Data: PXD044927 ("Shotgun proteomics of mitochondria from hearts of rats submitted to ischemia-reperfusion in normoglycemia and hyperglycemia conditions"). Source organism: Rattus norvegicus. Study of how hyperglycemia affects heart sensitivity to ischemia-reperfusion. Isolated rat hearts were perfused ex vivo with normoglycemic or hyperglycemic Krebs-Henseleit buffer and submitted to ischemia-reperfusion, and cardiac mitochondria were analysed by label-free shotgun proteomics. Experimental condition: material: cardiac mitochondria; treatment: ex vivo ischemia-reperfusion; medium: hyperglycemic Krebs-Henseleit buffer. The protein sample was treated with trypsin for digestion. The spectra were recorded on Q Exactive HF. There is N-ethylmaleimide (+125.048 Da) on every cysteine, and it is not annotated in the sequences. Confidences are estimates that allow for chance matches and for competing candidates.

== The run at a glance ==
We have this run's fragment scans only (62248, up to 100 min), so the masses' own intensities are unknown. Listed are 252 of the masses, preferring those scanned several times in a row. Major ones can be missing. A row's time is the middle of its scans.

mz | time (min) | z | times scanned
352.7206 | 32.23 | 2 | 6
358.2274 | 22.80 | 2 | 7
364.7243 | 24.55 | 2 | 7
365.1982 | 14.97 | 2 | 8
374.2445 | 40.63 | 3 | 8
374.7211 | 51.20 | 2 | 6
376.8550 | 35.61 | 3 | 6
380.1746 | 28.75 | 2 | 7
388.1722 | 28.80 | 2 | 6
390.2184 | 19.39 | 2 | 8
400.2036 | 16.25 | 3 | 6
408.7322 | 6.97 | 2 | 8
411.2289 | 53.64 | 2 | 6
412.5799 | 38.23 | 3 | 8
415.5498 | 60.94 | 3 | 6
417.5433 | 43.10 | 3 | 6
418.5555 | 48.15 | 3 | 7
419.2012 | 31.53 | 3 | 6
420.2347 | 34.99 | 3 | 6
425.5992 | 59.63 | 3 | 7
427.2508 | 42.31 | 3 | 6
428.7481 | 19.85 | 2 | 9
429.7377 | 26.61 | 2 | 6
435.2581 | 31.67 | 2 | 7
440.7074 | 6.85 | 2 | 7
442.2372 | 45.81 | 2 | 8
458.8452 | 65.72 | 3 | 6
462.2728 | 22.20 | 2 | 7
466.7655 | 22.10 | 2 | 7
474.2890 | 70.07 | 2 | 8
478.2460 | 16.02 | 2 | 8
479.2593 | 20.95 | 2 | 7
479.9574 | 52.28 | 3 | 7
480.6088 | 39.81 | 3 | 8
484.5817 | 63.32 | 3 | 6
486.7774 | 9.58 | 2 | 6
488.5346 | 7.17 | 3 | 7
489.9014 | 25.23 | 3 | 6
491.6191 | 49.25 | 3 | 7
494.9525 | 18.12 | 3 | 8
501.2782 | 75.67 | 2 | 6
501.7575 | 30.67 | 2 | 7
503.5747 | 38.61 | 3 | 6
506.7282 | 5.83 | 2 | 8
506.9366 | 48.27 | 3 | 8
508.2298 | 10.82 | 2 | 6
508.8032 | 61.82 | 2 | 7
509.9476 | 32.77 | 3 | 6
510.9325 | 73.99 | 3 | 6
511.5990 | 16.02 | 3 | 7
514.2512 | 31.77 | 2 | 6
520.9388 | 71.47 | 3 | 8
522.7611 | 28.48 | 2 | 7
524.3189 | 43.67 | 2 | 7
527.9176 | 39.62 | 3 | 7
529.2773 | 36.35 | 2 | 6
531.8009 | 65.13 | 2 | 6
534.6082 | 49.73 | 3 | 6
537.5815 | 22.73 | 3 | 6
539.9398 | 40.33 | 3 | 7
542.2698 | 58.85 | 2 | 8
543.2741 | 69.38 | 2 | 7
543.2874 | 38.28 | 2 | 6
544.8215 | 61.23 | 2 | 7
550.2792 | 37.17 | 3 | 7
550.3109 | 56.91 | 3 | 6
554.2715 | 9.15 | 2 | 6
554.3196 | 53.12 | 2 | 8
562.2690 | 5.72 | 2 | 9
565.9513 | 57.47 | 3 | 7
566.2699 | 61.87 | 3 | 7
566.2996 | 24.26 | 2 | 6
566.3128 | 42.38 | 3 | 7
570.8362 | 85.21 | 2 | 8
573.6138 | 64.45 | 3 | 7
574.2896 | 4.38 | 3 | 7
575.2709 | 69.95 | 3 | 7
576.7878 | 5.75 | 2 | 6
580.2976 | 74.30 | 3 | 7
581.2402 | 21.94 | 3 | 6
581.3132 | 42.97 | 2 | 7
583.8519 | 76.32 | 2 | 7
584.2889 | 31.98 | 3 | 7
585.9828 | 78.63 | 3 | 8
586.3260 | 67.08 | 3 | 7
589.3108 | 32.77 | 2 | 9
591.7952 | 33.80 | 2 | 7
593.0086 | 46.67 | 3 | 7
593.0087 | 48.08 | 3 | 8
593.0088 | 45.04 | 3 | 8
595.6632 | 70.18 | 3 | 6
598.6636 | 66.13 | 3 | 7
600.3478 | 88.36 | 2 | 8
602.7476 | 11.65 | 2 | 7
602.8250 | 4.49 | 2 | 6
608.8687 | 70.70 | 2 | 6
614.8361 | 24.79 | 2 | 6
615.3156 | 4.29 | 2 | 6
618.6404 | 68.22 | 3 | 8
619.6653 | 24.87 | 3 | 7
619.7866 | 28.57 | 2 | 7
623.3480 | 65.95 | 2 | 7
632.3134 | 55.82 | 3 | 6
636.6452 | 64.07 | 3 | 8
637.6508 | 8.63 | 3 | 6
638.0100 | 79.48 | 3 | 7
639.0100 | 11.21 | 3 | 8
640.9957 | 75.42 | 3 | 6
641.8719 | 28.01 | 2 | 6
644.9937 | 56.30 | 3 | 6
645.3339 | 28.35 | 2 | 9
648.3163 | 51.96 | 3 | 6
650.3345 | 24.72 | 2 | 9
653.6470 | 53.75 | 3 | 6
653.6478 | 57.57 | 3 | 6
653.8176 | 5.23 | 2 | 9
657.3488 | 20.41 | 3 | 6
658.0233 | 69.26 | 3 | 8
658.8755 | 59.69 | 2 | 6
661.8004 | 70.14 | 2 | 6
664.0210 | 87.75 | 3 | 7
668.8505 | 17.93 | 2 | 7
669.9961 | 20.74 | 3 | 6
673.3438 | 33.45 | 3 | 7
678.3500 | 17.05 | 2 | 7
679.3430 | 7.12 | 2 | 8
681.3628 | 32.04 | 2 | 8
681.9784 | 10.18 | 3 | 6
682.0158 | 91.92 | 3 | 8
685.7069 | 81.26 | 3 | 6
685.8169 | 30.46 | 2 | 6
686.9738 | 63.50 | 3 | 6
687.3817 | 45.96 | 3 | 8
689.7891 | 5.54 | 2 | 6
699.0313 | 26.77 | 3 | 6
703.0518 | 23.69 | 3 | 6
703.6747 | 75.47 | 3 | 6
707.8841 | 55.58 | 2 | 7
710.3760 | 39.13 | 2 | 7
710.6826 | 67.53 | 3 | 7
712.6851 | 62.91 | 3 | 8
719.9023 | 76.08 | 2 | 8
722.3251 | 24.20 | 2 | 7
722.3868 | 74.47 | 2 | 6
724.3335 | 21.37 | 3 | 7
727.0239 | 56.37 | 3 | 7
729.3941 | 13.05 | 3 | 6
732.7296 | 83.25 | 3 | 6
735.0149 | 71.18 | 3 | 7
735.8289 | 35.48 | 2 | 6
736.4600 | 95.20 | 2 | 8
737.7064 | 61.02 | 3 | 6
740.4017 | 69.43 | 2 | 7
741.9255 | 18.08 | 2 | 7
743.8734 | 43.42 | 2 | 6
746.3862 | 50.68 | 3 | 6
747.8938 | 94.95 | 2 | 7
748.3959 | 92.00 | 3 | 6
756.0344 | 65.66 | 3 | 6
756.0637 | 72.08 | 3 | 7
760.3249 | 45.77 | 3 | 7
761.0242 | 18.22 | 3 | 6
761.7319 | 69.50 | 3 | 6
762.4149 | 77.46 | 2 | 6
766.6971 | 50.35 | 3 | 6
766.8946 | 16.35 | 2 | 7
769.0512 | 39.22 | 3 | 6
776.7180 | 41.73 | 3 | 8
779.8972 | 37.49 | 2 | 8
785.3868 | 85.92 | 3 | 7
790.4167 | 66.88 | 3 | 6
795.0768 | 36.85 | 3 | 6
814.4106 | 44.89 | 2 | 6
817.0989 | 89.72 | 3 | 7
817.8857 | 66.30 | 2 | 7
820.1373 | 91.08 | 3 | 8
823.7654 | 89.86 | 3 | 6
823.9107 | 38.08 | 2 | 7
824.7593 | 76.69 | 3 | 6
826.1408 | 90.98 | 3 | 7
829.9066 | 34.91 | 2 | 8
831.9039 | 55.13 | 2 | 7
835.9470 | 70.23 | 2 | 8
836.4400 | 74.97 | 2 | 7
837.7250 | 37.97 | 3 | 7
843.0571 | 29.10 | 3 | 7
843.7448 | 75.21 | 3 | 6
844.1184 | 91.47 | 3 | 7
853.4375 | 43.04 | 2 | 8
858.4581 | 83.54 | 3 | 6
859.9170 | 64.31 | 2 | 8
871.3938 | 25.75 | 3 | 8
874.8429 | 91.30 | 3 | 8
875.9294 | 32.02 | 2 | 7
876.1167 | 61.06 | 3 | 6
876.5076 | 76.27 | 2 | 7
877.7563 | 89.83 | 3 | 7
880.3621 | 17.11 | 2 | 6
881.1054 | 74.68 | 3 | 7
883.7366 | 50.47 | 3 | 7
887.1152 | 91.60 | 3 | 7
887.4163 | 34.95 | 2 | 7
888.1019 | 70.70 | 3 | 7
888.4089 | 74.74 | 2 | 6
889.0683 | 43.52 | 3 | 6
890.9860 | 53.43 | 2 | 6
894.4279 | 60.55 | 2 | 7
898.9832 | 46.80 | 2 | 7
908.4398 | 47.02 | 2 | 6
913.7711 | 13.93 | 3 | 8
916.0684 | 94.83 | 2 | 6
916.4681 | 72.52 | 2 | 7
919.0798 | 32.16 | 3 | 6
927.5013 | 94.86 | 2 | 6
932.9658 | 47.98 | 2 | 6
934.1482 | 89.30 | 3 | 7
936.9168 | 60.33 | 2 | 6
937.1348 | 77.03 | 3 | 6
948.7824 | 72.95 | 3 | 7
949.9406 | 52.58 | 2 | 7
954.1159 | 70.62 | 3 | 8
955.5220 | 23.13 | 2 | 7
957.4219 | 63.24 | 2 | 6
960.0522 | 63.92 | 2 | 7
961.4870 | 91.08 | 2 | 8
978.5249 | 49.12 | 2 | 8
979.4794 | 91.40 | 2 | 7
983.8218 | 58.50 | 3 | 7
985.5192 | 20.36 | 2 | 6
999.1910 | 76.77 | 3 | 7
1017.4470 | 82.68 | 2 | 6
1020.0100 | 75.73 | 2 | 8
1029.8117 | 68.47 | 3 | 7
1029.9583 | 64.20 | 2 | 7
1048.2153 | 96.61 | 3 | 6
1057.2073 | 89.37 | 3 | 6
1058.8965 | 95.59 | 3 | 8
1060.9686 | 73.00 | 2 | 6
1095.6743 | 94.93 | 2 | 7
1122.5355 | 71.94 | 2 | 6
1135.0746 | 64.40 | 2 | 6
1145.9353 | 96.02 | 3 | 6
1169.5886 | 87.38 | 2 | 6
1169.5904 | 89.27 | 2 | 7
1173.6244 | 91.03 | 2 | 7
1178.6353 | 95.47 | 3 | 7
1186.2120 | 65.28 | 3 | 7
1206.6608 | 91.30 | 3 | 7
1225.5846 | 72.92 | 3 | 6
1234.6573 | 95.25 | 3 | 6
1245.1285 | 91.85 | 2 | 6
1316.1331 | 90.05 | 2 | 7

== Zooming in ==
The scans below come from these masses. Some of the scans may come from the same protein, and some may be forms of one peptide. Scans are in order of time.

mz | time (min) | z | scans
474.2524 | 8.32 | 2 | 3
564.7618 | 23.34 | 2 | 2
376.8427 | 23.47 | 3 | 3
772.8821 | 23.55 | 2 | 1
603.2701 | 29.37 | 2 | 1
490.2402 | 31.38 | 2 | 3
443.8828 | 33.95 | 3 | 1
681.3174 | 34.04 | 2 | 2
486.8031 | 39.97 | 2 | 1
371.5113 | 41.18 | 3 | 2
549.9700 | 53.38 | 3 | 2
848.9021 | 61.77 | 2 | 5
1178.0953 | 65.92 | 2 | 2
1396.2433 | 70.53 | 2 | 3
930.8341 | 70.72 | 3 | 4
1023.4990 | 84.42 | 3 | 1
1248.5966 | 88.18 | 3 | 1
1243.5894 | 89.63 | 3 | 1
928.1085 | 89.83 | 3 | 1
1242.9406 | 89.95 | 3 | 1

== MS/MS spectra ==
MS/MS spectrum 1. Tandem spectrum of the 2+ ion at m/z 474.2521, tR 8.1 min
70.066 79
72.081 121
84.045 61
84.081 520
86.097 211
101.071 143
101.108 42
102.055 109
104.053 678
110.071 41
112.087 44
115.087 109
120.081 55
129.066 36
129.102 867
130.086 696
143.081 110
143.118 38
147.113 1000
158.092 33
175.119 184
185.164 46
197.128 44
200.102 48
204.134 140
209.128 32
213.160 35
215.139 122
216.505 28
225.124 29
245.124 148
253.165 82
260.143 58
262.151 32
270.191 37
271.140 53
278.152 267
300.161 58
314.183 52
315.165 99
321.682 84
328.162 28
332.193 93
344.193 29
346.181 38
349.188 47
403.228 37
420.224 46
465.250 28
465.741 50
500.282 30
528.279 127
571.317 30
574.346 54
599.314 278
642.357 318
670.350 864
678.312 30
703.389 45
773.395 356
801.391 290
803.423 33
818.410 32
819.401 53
Peptide matches:
* LREEAAMK | 99%
Peak annotations: 84.045 immonium E-H2O; 84.081 immonium K-NH3; 86.097 immonium L/I; 101.108 immonium K; 102.055 immonium E; 104.053 immonium M; 112.087 immonium R-NH3; 115.087 int AA-CO; 129.102 y1-H2O; 130.086 y1-NH3; 143.081 int AA; 147.113 y1; 253.165 b2-NH3; 260.143 y2-H2O; 270.191 b2; 278.152 y2; 300.161 b5^2+; 349.188 y3; 420.224 y4; 465.250 parent-H2O^2+; 465.741 parent-NH3^2+; 500.282 a4; 528.279 b4; 571.317 a5; 599.314 b5; 642.357 a6; 670.350 b6; 678.312 y6; 773.395 a7; 801.391 b7

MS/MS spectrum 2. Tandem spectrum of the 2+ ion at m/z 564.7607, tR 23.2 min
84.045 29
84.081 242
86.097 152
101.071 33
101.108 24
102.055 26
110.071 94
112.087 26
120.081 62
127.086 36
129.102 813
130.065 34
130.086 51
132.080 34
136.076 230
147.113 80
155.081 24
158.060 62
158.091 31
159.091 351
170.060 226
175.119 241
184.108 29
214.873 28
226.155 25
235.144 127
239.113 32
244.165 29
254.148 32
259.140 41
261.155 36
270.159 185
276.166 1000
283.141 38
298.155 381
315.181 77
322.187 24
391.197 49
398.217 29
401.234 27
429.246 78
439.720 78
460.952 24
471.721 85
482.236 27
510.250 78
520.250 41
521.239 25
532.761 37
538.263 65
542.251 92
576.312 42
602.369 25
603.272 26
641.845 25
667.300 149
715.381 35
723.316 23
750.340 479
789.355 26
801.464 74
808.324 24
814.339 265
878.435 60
Peptide matches:
* WKM[+15.9949]EFDTR | 99%
Peak annotations: 84.045 immonium E-H2O; 84.081 immonium K-NH3; 101.108 immonium K; 102.055 immonium E; 112.087 immonium R-NH3; 120.081 immonium F; 158.091 y1-NH3; 159.091 immonium W; 175.119 y1; 259.140 y2-NH3; 276.166 y2; 298.155 b2-NH3; 315.181 b2; 391.197 y3; 398.217 b3-CH4SO; 439.720 y7-CH4SO^2+; 471.721 y7^2+; 520.250 y4-H2O; 521.239 y4-NH3; 532.761 parent-CH4SO^2+; 538.263 y4; 667.300 y5; 750.340 y6-CH4SO; 789.355 b6-CH4SO; 814.339 y6; 878.435 y7-CH4SO

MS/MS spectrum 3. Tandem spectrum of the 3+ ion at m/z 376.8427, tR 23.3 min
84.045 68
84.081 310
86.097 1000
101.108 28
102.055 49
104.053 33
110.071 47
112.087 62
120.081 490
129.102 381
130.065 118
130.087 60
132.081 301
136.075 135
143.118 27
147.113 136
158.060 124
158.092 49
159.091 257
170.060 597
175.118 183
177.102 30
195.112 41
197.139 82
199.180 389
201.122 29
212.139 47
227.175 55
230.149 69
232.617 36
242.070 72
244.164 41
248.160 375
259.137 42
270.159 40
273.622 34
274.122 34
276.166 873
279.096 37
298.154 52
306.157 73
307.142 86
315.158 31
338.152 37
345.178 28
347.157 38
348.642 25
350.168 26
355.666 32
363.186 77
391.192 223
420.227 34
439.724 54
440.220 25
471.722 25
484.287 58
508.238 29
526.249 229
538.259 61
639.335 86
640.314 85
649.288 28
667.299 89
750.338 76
Same neutral mass as scan 2, at another charge and at about the same time. Shared peaks include that scan's y1, y2, y3, y4, y5 and y7^2+.
Peptide matches:
* WKM[+15.9949]EFDTR | 99%
Peak annotations: 84.045 immonium E-H2O; 84.081 immonium K-NH3; 101.108 immonium K; 102.055 immonium E; 104.053 immonium M; 112.087 immonium R-NH3; 120.081 immonium F; 158.092 b2^2+; 159.091 immonium W; 175.118 y1; 259.137 y2-NH3; 276.166 y2; 298.154 b2-NH3; 391.192 y3; 471.722 y7^2+; 538.259 y4; 649.288 y5-H2O; 667.299 y5; 750.338 y6-CH4SO

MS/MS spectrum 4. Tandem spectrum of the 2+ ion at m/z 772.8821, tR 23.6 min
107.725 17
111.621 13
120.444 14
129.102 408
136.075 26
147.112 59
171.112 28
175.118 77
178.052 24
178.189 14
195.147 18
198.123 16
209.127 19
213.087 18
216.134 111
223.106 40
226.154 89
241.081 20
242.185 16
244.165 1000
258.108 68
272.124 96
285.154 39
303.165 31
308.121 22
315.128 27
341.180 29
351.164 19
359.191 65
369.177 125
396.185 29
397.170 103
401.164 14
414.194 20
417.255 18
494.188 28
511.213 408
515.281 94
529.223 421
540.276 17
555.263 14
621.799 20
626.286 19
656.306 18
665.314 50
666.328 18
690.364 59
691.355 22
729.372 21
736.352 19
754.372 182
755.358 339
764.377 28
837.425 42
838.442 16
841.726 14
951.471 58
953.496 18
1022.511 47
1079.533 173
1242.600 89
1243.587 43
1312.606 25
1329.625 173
Peptide matches:
* SKSYGANFSWNKR | 99%
Peak annotations: 136.075 immonium Y; 175.118 y1; 198.123 b2-H2O; 216.134 b2; 285.154 b3-H2O; 303.165 b3; 308.121 int SYG; 417.255 y3; 540.276 y9^2+; 621.799 y10^2+; 656.306 y11-H2O^2+; 665.314 y11^2+; 690.364 y5; 729.372 y12^2+; 764.377 parent-NH3^2+; 837.425 y6; 951.471 y7; 1022.511 y8; 1079.533 y9; 1242.600 y10; 1312.606 y11-NH3; 1329.625 y11

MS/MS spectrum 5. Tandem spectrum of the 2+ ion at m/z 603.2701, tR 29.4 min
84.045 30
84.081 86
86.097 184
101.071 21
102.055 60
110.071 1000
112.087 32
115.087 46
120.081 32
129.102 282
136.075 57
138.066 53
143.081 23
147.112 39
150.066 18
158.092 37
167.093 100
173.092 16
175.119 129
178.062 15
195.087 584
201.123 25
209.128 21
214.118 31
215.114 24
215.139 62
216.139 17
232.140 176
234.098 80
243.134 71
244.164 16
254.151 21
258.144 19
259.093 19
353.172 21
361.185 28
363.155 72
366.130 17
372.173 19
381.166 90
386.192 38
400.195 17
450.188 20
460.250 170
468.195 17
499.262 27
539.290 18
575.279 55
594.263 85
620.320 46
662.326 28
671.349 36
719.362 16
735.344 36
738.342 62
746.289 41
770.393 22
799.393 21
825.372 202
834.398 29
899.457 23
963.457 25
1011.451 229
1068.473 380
Peptide matches:
* HGWSYDVEGR | 99%
Peak annotations: 84.045 immonium E-H2O; 102.055 immonium E; 110.071 immonium H; 112.087 immonium R-NH3; 136.075 immonium Y; 158.092 y1-NH3; 167.093 a2; 175.119 y1; 195.087 b2; 215.114 y2-NH3; 232.140 y2; 353.172 a3; 361.185 y3; 363.155 b3-H2O; 366.130 int SYD; 381.166 b3; 450.188 b4-H2O; 460.250 y4; 468.195 b4; 575.279 y5; 594.263 parent-H2O^2+; 738.342 y6; 746.289 b6; 825.372 y7; 1011.451 y8; 1068.473 y9

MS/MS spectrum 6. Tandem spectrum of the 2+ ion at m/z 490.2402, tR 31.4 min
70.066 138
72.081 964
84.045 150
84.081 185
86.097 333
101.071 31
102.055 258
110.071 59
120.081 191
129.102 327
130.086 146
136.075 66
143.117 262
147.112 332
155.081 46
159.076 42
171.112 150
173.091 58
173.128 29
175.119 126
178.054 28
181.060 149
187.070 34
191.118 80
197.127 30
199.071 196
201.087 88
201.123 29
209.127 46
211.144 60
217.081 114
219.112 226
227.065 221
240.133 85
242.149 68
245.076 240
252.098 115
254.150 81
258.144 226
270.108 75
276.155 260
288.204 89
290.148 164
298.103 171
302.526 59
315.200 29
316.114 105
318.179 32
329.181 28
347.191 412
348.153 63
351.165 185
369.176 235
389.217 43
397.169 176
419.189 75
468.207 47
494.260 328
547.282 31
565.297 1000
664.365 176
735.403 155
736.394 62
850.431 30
Peptide matches:
* EDAVAFAEK | 99%
Peak annotations: 72.081 immonium V; 84.045 immonium E-H2O; 84.081 immonium K-NH3; 102.055 a1; 120.081 immonium F; 129.102 y1-H2O; 130.086 y1-NH3; 143.117 int AV-CO; 147.112 y1; 159.076 int DA-CO; 171.112 int AV; 173.091 int AE-CO; 187.070 int DA; 191.118 int AF-CO; 201.087 int AE; 217.081 a2; 219.112 int AF; 227.065 b2-H2O; 242.149 int AVA; 245.076 b2; 258.144 y2-H2O; 276.155 y2; 290.148 int AFA; 298.103 b3-H2O; 316.114 b3; 318.179 int VAF; 329.181 y3-H2O; 347.191 y3; 348.153 int FAE; 389.217 int AVAF; 397.169 b4-H2O; 419.189 int AFAE; 468.207 b5-H2O; 494.260 y4; 547.282 y5-H2O; 565.297 y5; 664.365 y6; 735.403 y7; 850.431 y8

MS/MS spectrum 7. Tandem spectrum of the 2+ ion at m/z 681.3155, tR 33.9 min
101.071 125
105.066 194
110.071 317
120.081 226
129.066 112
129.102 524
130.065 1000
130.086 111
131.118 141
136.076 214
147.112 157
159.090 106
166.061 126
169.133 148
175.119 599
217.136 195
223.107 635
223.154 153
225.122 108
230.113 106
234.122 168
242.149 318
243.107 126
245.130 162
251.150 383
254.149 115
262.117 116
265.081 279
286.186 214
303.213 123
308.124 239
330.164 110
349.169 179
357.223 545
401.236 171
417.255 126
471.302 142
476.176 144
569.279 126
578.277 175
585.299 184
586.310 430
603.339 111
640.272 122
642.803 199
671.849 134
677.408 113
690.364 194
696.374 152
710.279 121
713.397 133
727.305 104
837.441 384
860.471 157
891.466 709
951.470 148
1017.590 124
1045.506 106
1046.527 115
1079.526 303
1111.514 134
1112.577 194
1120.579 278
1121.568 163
Peptide matches: unknown

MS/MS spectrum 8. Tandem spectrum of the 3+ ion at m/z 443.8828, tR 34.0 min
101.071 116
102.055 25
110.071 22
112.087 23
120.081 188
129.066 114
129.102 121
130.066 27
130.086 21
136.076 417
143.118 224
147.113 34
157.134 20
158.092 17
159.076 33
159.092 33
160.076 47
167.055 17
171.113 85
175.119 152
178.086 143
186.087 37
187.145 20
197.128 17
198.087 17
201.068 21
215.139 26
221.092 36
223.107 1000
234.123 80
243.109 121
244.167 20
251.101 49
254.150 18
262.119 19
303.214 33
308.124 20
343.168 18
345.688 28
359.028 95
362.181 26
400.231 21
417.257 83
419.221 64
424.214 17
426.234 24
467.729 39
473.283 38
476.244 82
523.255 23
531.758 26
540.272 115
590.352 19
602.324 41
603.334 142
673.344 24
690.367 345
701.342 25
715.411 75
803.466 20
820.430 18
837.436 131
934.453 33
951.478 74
Relative to scan 4, this peptide measures about 215.12 Da lighter. Recurring here: that scan's y1, y3, y5, y6, y7 and y9^2+.
Peptide matches:
* SYGANFSWNKR | 99%
Peak annotations: 101.071 int GA-CO; 112.087 immonium R-NH3; 120.081 immonium F; 129.066 int GA; 136.076 immonium Y; 158.092 y1-NH3; 159.092 immonium W; 175.119 y1; 186.087 int AN; 221.092 int YG; 223.107 a2; 234.123 int NF-CO; 243.109 int GAN; 251.101 b2; 262.119 int NF; 303.214 y2; 308.124 b3; 345.688 y5^2+; 400.231 y3-NH3; 417.257 y3; 419.221 y6^2+; 467.729 y7-NH3^2+; 476.244 y7^2+; 531.758 y9-NH3^2+; 540.272 y9^2+; 603.334 y4; 673.344 y5-NH3; 690.367 y5; 837.436 y6; 934.453 y7-NH3; 951.478 y7

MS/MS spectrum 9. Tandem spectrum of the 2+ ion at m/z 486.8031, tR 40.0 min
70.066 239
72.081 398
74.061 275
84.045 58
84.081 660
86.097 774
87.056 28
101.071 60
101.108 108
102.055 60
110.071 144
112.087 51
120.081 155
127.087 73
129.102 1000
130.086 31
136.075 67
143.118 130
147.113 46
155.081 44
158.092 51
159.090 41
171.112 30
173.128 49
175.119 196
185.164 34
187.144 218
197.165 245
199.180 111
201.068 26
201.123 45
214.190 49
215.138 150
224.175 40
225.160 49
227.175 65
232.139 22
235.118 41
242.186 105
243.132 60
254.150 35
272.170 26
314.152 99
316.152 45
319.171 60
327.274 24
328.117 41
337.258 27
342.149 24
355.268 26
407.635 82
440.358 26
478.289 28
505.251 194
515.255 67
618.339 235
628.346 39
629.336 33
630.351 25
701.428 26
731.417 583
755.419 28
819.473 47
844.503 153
Peptide matches:
* KILLWSGR | 99%
Peak annotations: 84.081 immonium K-NH3; 86.097 immonium L/I; 101.108 a1; 112.087 immonium R-NH3; 158.092 y1-NH3; 159.090 immonium W; 175.119 y1; 214.190 a2; 224.175 b2-H2O; 225.160 b2-NH3; 232.139 y2; 242.186 b2; 319.171 y3; 327.274 a3; 337.258 b3-H2O; 355.268 b3; 478.289 parent-NH3^2+; 505.251 y4; 618.339 y5; 731.417 y6; 844.503 y7

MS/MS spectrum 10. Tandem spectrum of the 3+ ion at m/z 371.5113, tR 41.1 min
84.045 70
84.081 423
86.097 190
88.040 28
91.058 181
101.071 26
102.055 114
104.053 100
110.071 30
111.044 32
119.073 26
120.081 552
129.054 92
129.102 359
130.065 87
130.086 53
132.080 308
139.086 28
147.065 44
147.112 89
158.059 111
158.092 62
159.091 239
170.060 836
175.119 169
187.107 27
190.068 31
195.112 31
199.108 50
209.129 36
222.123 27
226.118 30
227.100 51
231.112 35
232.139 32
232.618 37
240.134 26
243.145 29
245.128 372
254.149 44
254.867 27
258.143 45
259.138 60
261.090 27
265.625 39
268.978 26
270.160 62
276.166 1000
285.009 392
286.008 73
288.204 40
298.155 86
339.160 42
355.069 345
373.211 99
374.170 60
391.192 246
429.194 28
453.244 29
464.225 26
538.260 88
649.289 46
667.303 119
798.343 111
Relative to scan 3, this peptide measures about 15.99 Da lighter. The peaks in common include that scan's b2^2+, y1, y2, y3, y4 and y5.
Peptide matches:
* WKMEFDTR | 99%
Peak annotations: 84.045 immonium E-H2O; 84.081 immonium K-NH3; 88.040 immonium D; 102.055 immonium E; 104.053 immonium M; 120.081 immonium F; 158.092 b2^2+; 159.091 immonium W; 175.119 y1; 259.138 y2-NH3; 276.166 y2; 298.155 b2-NH3; 374.170 y3-NH3; 391.192 y3; 429.194 b3-NH3; 538.260 y4; 649.289 y5-H2O; 667.303 y5; 798.343 y6

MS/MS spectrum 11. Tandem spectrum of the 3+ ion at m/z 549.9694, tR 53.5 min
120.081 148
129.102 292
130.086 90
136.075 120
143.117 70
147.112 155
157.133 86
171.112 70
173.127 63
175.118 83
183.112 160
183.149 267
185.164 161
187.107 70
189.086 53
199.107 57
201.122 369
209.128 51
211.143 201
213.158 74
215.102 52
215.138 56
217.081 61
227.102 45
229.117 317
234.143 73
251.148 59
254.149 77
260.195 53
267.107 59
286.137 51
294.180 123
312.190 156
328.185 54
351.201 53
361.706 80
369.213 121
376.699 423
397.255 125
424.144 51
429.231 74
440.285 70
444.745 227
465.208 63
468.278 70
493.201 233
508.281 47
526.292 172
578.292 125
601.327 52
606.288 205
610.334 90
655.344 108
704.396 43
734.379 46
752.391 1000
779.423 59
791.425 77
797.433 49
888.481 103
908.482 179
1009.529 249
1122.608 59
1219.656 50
Peptide matches:
* LDVTPLTGVPEEHIK | 99%
Peak annotations: 129.102 y1-H2O; 130.086 y1-NH3; 147.112 y1; 171.112 int TP-CO; 183.149 int PL-CO; 187.107 int DV-CO; 199.107 int TP; 201.122 a2; 211.143 int PL; 215.102 int DV; 215.138 int LT; 227.102 int PE; 229.117 b2; 251.148 int HI; 254.149 int GVP; 260.195 y2; 267.107 int EH; 294.180 int TPL-H2O; 312.190 int TPL; 328.185 b3; 369.213 int PLTG; 376.699 y6^2+; 397.255 y3; 429.231 b4; 468.278 int PLTGV; 493.201 int PEEH; 508.281 b5-H2O; 526.292 b5; 601.327 y11-H2O^2+; 606.288 int PEEHI; 610.334 y11^2+; 655.344 y5; 734.379 y6-H2O; 752.391 y6; 779.423 b8-H2O; 797.433 b8; 908.482 y8; 1009.529 y9; 1122.608 b11; 1219.656 y11

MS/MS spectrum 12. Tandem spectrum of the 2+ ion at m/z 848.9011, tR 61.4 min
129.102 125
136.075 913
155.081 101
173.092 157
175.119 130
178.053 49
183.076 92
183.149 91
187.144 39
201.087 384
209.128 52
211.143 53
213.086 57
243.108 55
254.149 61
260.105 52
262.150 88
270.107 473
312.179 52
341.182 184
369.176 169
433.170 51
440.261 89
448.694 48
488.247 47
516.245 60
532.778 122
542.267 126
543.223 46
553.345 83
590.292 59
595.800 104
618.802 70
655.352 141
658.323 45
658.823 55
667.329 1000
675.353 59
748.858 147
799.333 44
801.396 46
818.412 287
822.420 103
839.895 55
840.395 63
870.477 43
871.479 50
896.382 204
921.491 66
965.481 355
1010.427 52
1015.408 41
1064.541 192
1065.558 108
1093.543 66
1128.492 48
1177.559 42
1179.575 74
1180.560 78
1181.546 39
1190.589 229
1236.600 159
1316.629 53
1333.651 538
Peptide matches: unassigned

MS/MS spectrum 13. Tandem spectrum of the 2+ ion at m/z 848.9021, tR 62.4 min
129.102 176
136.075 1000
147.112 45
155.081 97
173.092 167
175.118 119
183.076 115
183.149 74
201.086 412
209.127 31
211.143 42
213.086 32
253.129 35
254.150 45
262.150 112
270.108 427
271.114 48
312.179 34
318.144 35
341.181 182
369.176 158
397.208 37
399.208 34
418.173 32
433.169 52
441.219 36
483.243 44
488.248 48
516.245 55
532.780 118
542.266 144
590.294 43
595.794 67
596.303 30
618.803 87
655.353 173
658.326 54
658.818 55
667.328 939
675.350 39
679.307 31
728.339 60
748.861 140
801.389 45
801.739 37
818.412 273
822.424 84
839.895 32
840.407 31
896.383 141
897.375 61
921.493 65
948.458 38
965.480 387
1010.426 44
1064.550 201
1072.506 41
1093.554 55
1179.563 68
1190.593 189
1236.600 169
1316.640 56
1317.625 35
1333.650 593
Peptide matches:
* AENPRGEIYHMHSR | 30%
* something unlisted | 70%
Peak annotations: 136.075 immonium Y; 173.092 a2; 175.118 y1; 183.076 b2-H2O; 201.086 b2; 262.150 y2; 399.208 y3; 748.861 y12^2+; 839.895 parent-H2O^2+; 1072.506 y8

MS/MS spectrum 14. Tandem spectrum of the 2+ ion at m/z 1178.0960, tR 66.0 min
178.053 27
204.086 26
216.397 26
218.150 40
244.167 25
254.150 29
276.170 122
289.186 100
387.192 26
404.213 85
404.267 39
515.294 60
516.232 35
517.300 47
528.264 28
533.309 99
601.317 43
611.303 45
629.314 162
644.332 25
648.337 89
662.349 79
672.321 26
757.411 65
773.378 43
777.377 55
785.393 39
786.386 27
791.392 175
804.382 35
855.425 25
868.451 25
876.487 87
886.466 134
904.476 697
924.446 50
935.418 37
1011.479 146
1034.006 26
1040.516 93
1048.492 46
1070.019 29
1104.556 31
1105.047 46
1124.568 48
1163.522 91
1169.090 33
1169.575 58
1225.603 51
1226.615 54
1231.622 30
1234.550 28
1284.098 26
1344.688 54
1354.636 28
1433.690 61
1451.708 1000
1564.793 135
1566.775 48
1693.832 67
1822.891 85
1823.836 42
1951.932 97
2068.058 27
Peptide matches:
* FKKEEEIPETISFEMLDAAK | 99%
Peak annotations: 218.150 y2; 276.170 b2; 289.186 y3; 387.192 y4-NH3; 404.213 y4; 404.267 b3; 515.294 b4-H2O; 516.232 int KEEE; 517.300 y5; 528.264 int PETIS; 533.309 b4; 644.332 b5-H2O; 648.337 y6; 662.349 b5; 773.378 b6-H2O; 777.377 y7; 791.392 b6; 876.487 a7; 886.466 b7-H2O; 904.476 b7; 924.446 y8; 1011.479 y9; 1034.006 b17^2+; 1040.516 y18^2+; 1104.556 y19^2+; 1105.047 b19^2+; 1124.568 y10; 1169.090 parent-H2O^2+; 1169.575 parent-NH3^2+; 1225.603 y11; 1226.615 y11 13C; 1231.622 b10; 1344.688 b11; 1354.636 y12; 1433.690 y13-H2O; 1451.708 y13; 1564.793 y14; 1693.832 y15; 1822.891 y16; 1951.932 y17

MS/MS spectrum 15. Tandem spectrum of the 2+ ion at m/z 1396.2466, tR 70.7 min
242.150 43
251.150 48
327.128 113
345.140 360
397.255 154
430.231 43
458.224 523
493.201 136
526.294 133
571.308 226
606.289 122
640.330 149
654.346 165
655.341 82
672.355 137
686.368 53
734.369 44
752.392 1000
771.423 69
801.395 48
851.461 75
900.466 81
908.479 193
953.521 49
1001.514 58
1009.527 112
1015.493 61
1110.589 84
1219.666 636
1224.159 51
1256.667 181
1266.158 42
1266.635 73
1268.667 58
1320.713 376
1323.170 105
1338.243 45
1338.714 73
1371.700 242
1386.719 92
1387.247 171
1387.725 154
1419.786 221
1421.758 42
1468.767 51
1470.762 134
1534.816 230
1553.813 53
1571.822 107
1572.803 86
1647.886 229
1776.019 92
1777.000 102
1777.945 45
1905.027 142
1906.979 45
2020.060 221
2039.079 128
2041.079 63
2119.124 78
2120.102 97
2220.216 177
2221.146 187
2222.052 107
Peptide matches:
* DTQLITVDEKLDVTPLTGVPEEHIK selected as M+1 | 99%
Peak annotations: 242.150 int QL; 251.150 int HI; 327.128 b3-H2O; 345.140 b3; 397.255 y3; 430.231 a4; 458.224 b4; 493.201 int PEEH; 526.294 y4; 571.308 b5; 606.289 int PEEHI; 654.346 b6-H2O; 655.341 y5; 672.355 b6; 752.392 y6; 771.423 b7; 851.461 y7; 908.479 y8; 1001.514 y18-H2O^2+; 1009.527 y9; 1015.493 b9; 1110.589 y20^2+; 1219.666 y11; 1256.667 b11; 1266.158 b23^2+; 1320.713 y12; 1371.700 b12; 1386.719 parent-H2O^2+; 1419.786 y13; 1470.762 b13; 1534.816 y14; 1553.813 b14-H2O; 1571.822 b14; 1647.886 y15; 1905.027 y17; 2020.060 y18; 2039.079 b19; 2119.124 y19

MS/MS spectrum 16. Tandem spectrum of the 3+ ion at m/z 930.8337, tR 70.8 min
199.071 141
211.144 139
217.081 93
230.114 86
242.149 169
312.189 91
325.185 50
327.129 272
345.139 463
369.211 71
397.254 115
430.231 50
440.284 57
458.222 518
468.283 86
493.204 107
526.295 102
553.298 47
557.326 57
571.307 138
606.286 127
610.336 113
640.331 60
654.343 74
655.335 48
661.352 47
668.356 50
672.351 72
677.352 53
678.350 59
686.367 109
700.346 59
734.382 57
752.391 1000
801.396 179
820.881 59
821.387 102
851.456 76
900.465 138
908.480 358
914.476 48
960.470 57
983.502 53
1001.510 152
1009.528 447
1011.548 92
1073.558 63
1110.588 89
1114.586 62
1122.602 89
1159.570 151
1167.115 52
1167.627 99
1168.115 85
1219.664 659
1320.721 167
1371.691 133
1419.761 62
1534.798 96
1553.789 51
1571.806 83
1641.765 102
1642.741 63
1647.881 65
Compared with scan 11, this peptide measures about 1142.59 Da heavier. Shared peaks include that scan's y3, y5, y6, y8, y9, y11 and y11^2+. Moved by the same mass: scan 11's b2 to 1371.691 (b12 here), b4 to 1571.806 (b14 here).
Peptide matches:
* DTQLITVDEKLDVTPLTGVPEEHIK | 99%
Peak annotations: 199.071 b2-H2O; 211.144 int PL; 217.081 b2; 230.114 int TQ; 242.149 int QL; 312.189 int TPL; 327.129 b3-H2O; 345.139 b3; 369.211 int PLTG; 397.254 y3; 430.231 a4; 458.222 b4; 493.204 int PEEH; 526.295 y4; 553.298 b5-H2O; 571.307 b5; 606.286 int PEEHI; 610.336 y11^2+; 654.343 b6-H2O; 655.335 y5; 672.351 b6; 677.352 b12-H2O^2+; 734.382 y6-H2O; 752.391 y6; 851.456 y7; 908.480 y8; 1001.510 y18-H2O^2+; 1009.528 y9; 1110.588 y20^2+; 1122.602 y10; 1167.115 y21^2+; 1219.664 y11; 1320.721 y12; 1371.691 b12; 1419.761 y13; 1534.798 y14; 1553.789 b14-H2O; 1571.806 b14; 1647.881 y15

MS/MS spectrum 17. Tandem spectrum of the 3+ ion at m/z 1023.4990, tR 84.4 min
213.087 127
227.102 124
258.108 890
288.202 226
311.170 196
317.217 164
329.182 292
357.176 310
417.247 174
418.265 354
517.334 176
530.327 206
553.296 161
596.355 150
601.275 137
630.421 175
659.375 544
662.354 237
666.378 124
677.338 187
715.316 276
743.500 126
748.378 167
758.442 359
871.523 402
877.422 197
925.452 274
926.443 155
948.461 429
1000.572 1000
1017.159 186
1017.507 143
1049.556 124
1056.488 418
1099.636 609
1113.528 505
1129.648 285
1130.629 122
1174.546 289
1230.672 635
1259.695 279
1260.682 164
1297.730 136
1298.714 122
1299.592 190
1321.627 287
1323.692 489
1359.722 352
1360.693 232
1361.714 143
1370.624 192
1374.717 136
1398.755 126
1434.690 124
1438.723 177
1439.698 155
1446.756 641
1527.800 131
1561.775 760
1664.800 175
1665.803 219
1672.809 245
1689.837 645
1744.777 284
Peptide matches:
* ERWENPLMGWASTADPLSNM[+15.9949]VLTFSAK selected as M+1 | 90%
Peak annotations: 553.296 y5; 601.275 b4; 662.354 y12^2+; 666.378 y6; 715.316 b5; 925.452 b7; 1017.159 parent-H2O^3+; 1049.556 y10-CH4SO; 1056.488 b8; 1113.528 b9; 1259.695 y12-CH4SO; 1299.592 b10; 1323.692 y12; 1370.624 b11; 1374.717 y13-CH4SO; 1438.723 y13; 1744.777 b15

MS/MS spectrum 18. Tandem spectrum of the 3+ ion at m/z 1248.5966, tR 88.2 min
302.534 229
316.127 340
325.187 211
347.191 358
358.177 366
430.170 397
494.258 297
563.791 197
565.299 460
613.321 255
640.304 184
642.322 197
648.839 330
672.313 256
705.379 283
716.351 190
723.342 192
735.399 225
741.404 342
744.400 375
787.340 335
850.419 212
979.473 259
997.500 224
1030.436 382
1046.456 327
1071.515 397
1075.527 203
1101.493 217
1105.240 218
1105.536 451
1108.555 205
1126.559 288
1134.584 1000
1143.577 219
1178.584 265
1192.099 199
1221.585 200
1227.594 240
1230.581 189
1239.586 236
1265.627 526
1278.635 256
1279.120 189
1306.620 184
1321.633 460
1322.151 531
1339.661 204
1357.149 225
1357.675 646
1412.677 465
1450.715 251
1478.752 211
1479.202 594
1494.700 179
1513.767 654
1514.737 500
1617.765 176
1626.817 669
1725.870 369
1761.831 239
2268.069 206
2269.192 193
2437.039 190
Peptide matches:
* WENPLM[+15.9949]GWASTADPLSNMVLTFSAKEDAVAFAEK selected as M+1 | 90%
Peak annotations: 316.127 b2; 325.187 int NPL; 347.191 y3; 358.177 int PLM[+15.9949]; 430.170 b3; 494.258 y4; 565.299 y5; 640.304 b5; 642.322 int PLSNMV; 672.313 int PLM[+15.9949]GWA; 723.342 b6-CH4SO; 735.399 y7; 787.340 b6; 850.419 y8; 979.473 y9; 1030.436 b8; 1101.493 b9; 1134.584 y21^2+; 1178.584 y11; 1192.099 y22^2+; 1227.594 y23^2+; 1265.627 y12; 1321.633 y25^2+; 1357.149 y26^2+; 1412.677 y13; 1478.752 y28^2+; 1513.767 y14; 1626.817 y15; 1725.870 y16

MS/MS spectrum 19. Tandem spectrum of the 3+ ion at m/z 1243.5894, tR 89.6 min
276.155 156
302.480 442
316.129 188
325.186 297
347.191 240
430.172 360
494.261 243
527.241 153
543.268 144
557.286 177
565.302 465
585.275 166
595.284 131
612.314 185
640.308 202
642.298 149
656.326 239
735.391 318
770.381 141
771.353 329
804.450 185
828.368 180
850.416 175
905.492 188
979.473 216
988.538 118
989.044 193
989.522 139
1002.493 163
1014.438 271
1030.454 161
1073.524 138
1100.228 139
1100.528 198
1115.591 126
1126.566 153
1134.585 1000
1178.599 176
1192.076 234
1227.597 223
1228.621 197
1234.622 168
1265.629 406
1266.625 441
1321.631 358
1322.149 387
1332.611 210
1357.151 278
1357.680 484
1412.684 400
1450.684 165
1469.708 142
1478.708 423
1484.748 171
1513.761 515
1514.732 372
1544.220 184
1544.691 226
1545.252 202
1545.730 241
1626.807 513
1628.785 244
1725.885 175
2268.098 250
Peptide matches:
* WENPLMGWASTADPLSNMVLTFSAKEDAVAFAEK selected as M+2 | 90%
Peak annotations: 276.155 y2; 316.129 b2; 325.186 int NPL; 347.191 y3; 430.172 b3; 494.261 y4; 565.302 y5; 612.314 a5; 640.308 b5; 735.391 y7; 771.353 b6; 828.368 b7; 850.416 y8; 979.473 y9; 1014.438 b8; 1134.585 y21^2+; 1178.599 y11; 1192.076 y22^2+; 1227.597 y23^2+; 1265.629 y12; 1266.625 y12 13C; 1321.631 y25^2+; 1357.151 y26^2+; 1412.684 y13; 1469.708 y28-H2O^2+; 1478.708 y28^2+; 1513.761 y14; 1544.220 y29^2+; 1626.807 y15; 1725.885 y16

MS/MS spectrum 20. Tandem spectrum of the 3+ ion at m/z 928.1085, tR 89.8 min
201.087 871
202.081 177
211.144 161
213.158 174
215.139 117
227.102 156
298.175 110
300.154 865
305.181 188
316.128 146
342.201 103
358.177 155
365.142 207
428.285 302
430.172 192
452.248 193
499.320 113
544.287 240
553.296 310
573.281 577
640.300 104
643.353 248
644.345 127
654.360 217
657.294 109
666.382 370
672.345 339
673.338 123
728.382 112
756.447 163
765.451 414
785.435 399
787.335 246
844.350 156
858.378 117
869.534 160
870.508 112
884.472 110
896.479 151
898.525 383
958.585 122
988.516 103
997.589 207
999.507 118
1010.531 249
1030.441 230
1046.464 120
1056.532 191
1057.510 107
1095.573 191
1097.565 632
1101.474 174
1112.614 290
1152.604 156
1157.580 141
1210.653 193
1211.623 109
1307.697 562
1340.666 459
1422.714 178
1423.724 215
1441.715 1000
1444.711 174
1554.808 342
Peptide matches:
* WENPLM[+15.9949]GWASTADPLSNMVLTFSAK | 99%
Peak annotations: 298.175 int PLS; 305.181 y3; 316.128 b2; 358.177 int PLM[+15.9949]; 430.172 b3; 452.248 y4; 553.296 y5; 640.300 b5; 654.360 y12^2+; 666.382 y6; 765.451 y7; 787.335 b6; 844.350 b7; 896.479 y8; 1010.531 y9; 1030.441 b8; 1097.565 y10; 1101.474 b9; 1210.653 y11; 1307.697 y12; 1422.714 y13; 1423.724 y13 13C
Looks chimeric with: AEVITCDVLLVCIGR, 2+, precursor 927.48. Ions: 201.087 b2; 300.154 b3; 573.281 y4; 672.345 y5; 785.435 y6; 997.589 y8; 1112.614 y9; 1340.666 y10; 1441.715 y11

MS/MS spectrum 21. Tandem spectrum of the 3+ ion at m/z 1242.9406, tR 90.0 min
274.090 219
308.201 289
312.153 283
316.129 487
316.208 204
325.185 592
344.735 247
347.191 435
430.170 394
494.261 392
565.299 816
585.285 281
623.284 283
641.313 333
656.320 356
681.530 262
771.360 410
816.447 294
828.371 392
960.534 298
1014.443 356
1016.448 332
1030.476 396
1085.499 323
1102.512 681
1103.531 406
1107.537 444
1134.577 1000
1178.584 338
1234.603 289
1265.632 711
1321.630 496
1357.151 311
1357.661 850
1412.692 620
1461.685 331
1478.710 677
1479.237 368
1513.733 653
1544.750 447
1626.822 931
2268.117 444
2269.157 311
Compared with scan 6, the neutral mass is about 2747.33 Da heavier. Shared peaks include scan 6's y3, y4 and y5.
Peptide matches:
* WENPLMGWASTADPLSNMVLTFSAKEDAVAFAEK | 90%
Peak annotations: 316.129 b2; 325.185 int NPL; 347.191 y3; 430.170 b3; 494.261 y4; 565.299 y5; 585.285 int PLMGW; 623.284 b5-NH3; 656.320 int PLMGWA; 771.360 b6; 828.371 b7; 1014.443 b8; 1085.499 b9; 1134.577 y21^2+; 1178.584 y11; 1265.632 y12; 1321.630 y25^2+; 1357.151 y26^2+; 1357.661 y26^2+ 13C; 1412.692 y13; 1478.710 y28^2+; 1513.733 y14; 1626.822 y15; 2268.117 y21

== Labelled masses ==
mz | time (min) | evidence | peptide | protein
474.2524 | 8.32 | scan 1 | LREEAAMK | Fam162a
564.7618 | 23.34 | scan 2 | WKM[+15.9949]EFDTR | Ndufs4
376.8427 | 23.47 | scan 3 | WKM[+15.9949]EFDTR | Ndufs4
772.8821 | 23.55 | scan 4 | SKSYGANFSWNKR | Ndufs4
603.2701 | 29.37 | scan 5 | HGWSYDVEGR | Ndufs4
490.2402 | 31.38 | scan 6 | EDAVAFAEK | Ndufs4
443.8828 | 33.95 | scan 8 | SYGANFSWNKR | Ndufs4
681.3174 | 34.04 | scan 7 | unassigned | -
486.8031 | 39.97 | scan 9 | KILLWSGR | Fam162a
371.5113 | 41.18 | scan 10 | WKMEFDTR | Ndufs4
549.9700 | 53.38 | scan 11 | LDVTPLTGVPEEHIK | Ndufs4
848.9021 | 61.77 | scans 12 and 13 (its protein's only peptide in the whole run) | AENPRGEIYHMHSR (only a guess) | Cirop, if the peptide is right (rests on one peptide)
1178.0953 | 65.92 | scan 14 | FKKEEEIPETISFEMLDAAK | Fam162a
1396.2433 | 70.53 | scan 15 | DTQLITVDEKLDVTPLTGVPEEHIK selected as M+1 | Ndufs4
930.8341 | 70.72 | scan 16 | DTQLITVDEKLDVTPLTGVPEEHIK | Ndufs4
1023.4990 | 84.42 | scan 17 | ERWENPLMGWASTADPLSNM[+15.9949]VLTFSAK selected as M+1 | Ndufs4
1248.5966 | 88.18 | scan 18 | WENPLM[+15.9949]GWASTADPLSNMVLTFSAKEDAVAFAEK selected as M+1 | Ndufs4
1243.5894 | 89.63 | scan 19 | WENPLMGWASTADPLSNMVLTFSAKEDAVAFAEK selected as M+2 | Ndufs4
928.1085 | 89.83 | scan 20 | WENPLM[+15.9949]GWASTADPLSNMVLTFSAK | Ndufs4
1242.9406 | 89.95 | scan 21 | WENPLMGWASTADPLSNMVLTFSAKEDAVAFAEK | Ndufs4

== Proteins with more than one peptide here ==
- Scans 1, 9 and 14: 3 peptides of Protein FAM162A (Fam162a, Q4QQV3). These scans cover residues 70-97 and 144-151 of its 155 residues.
- Scans 2, 3, 4, 5, 6, 8, 10, 11, 15, 16, 17, 18, 19, 20 and 21: 10 peptides of NADH dehydrogenase [ubiquinone] iron-sulfur protein 4, mitochondrial (Ndufs4, Q5XIF3). These scans cover residues 49-73, 97-150 and 157-169 of its 175 residues.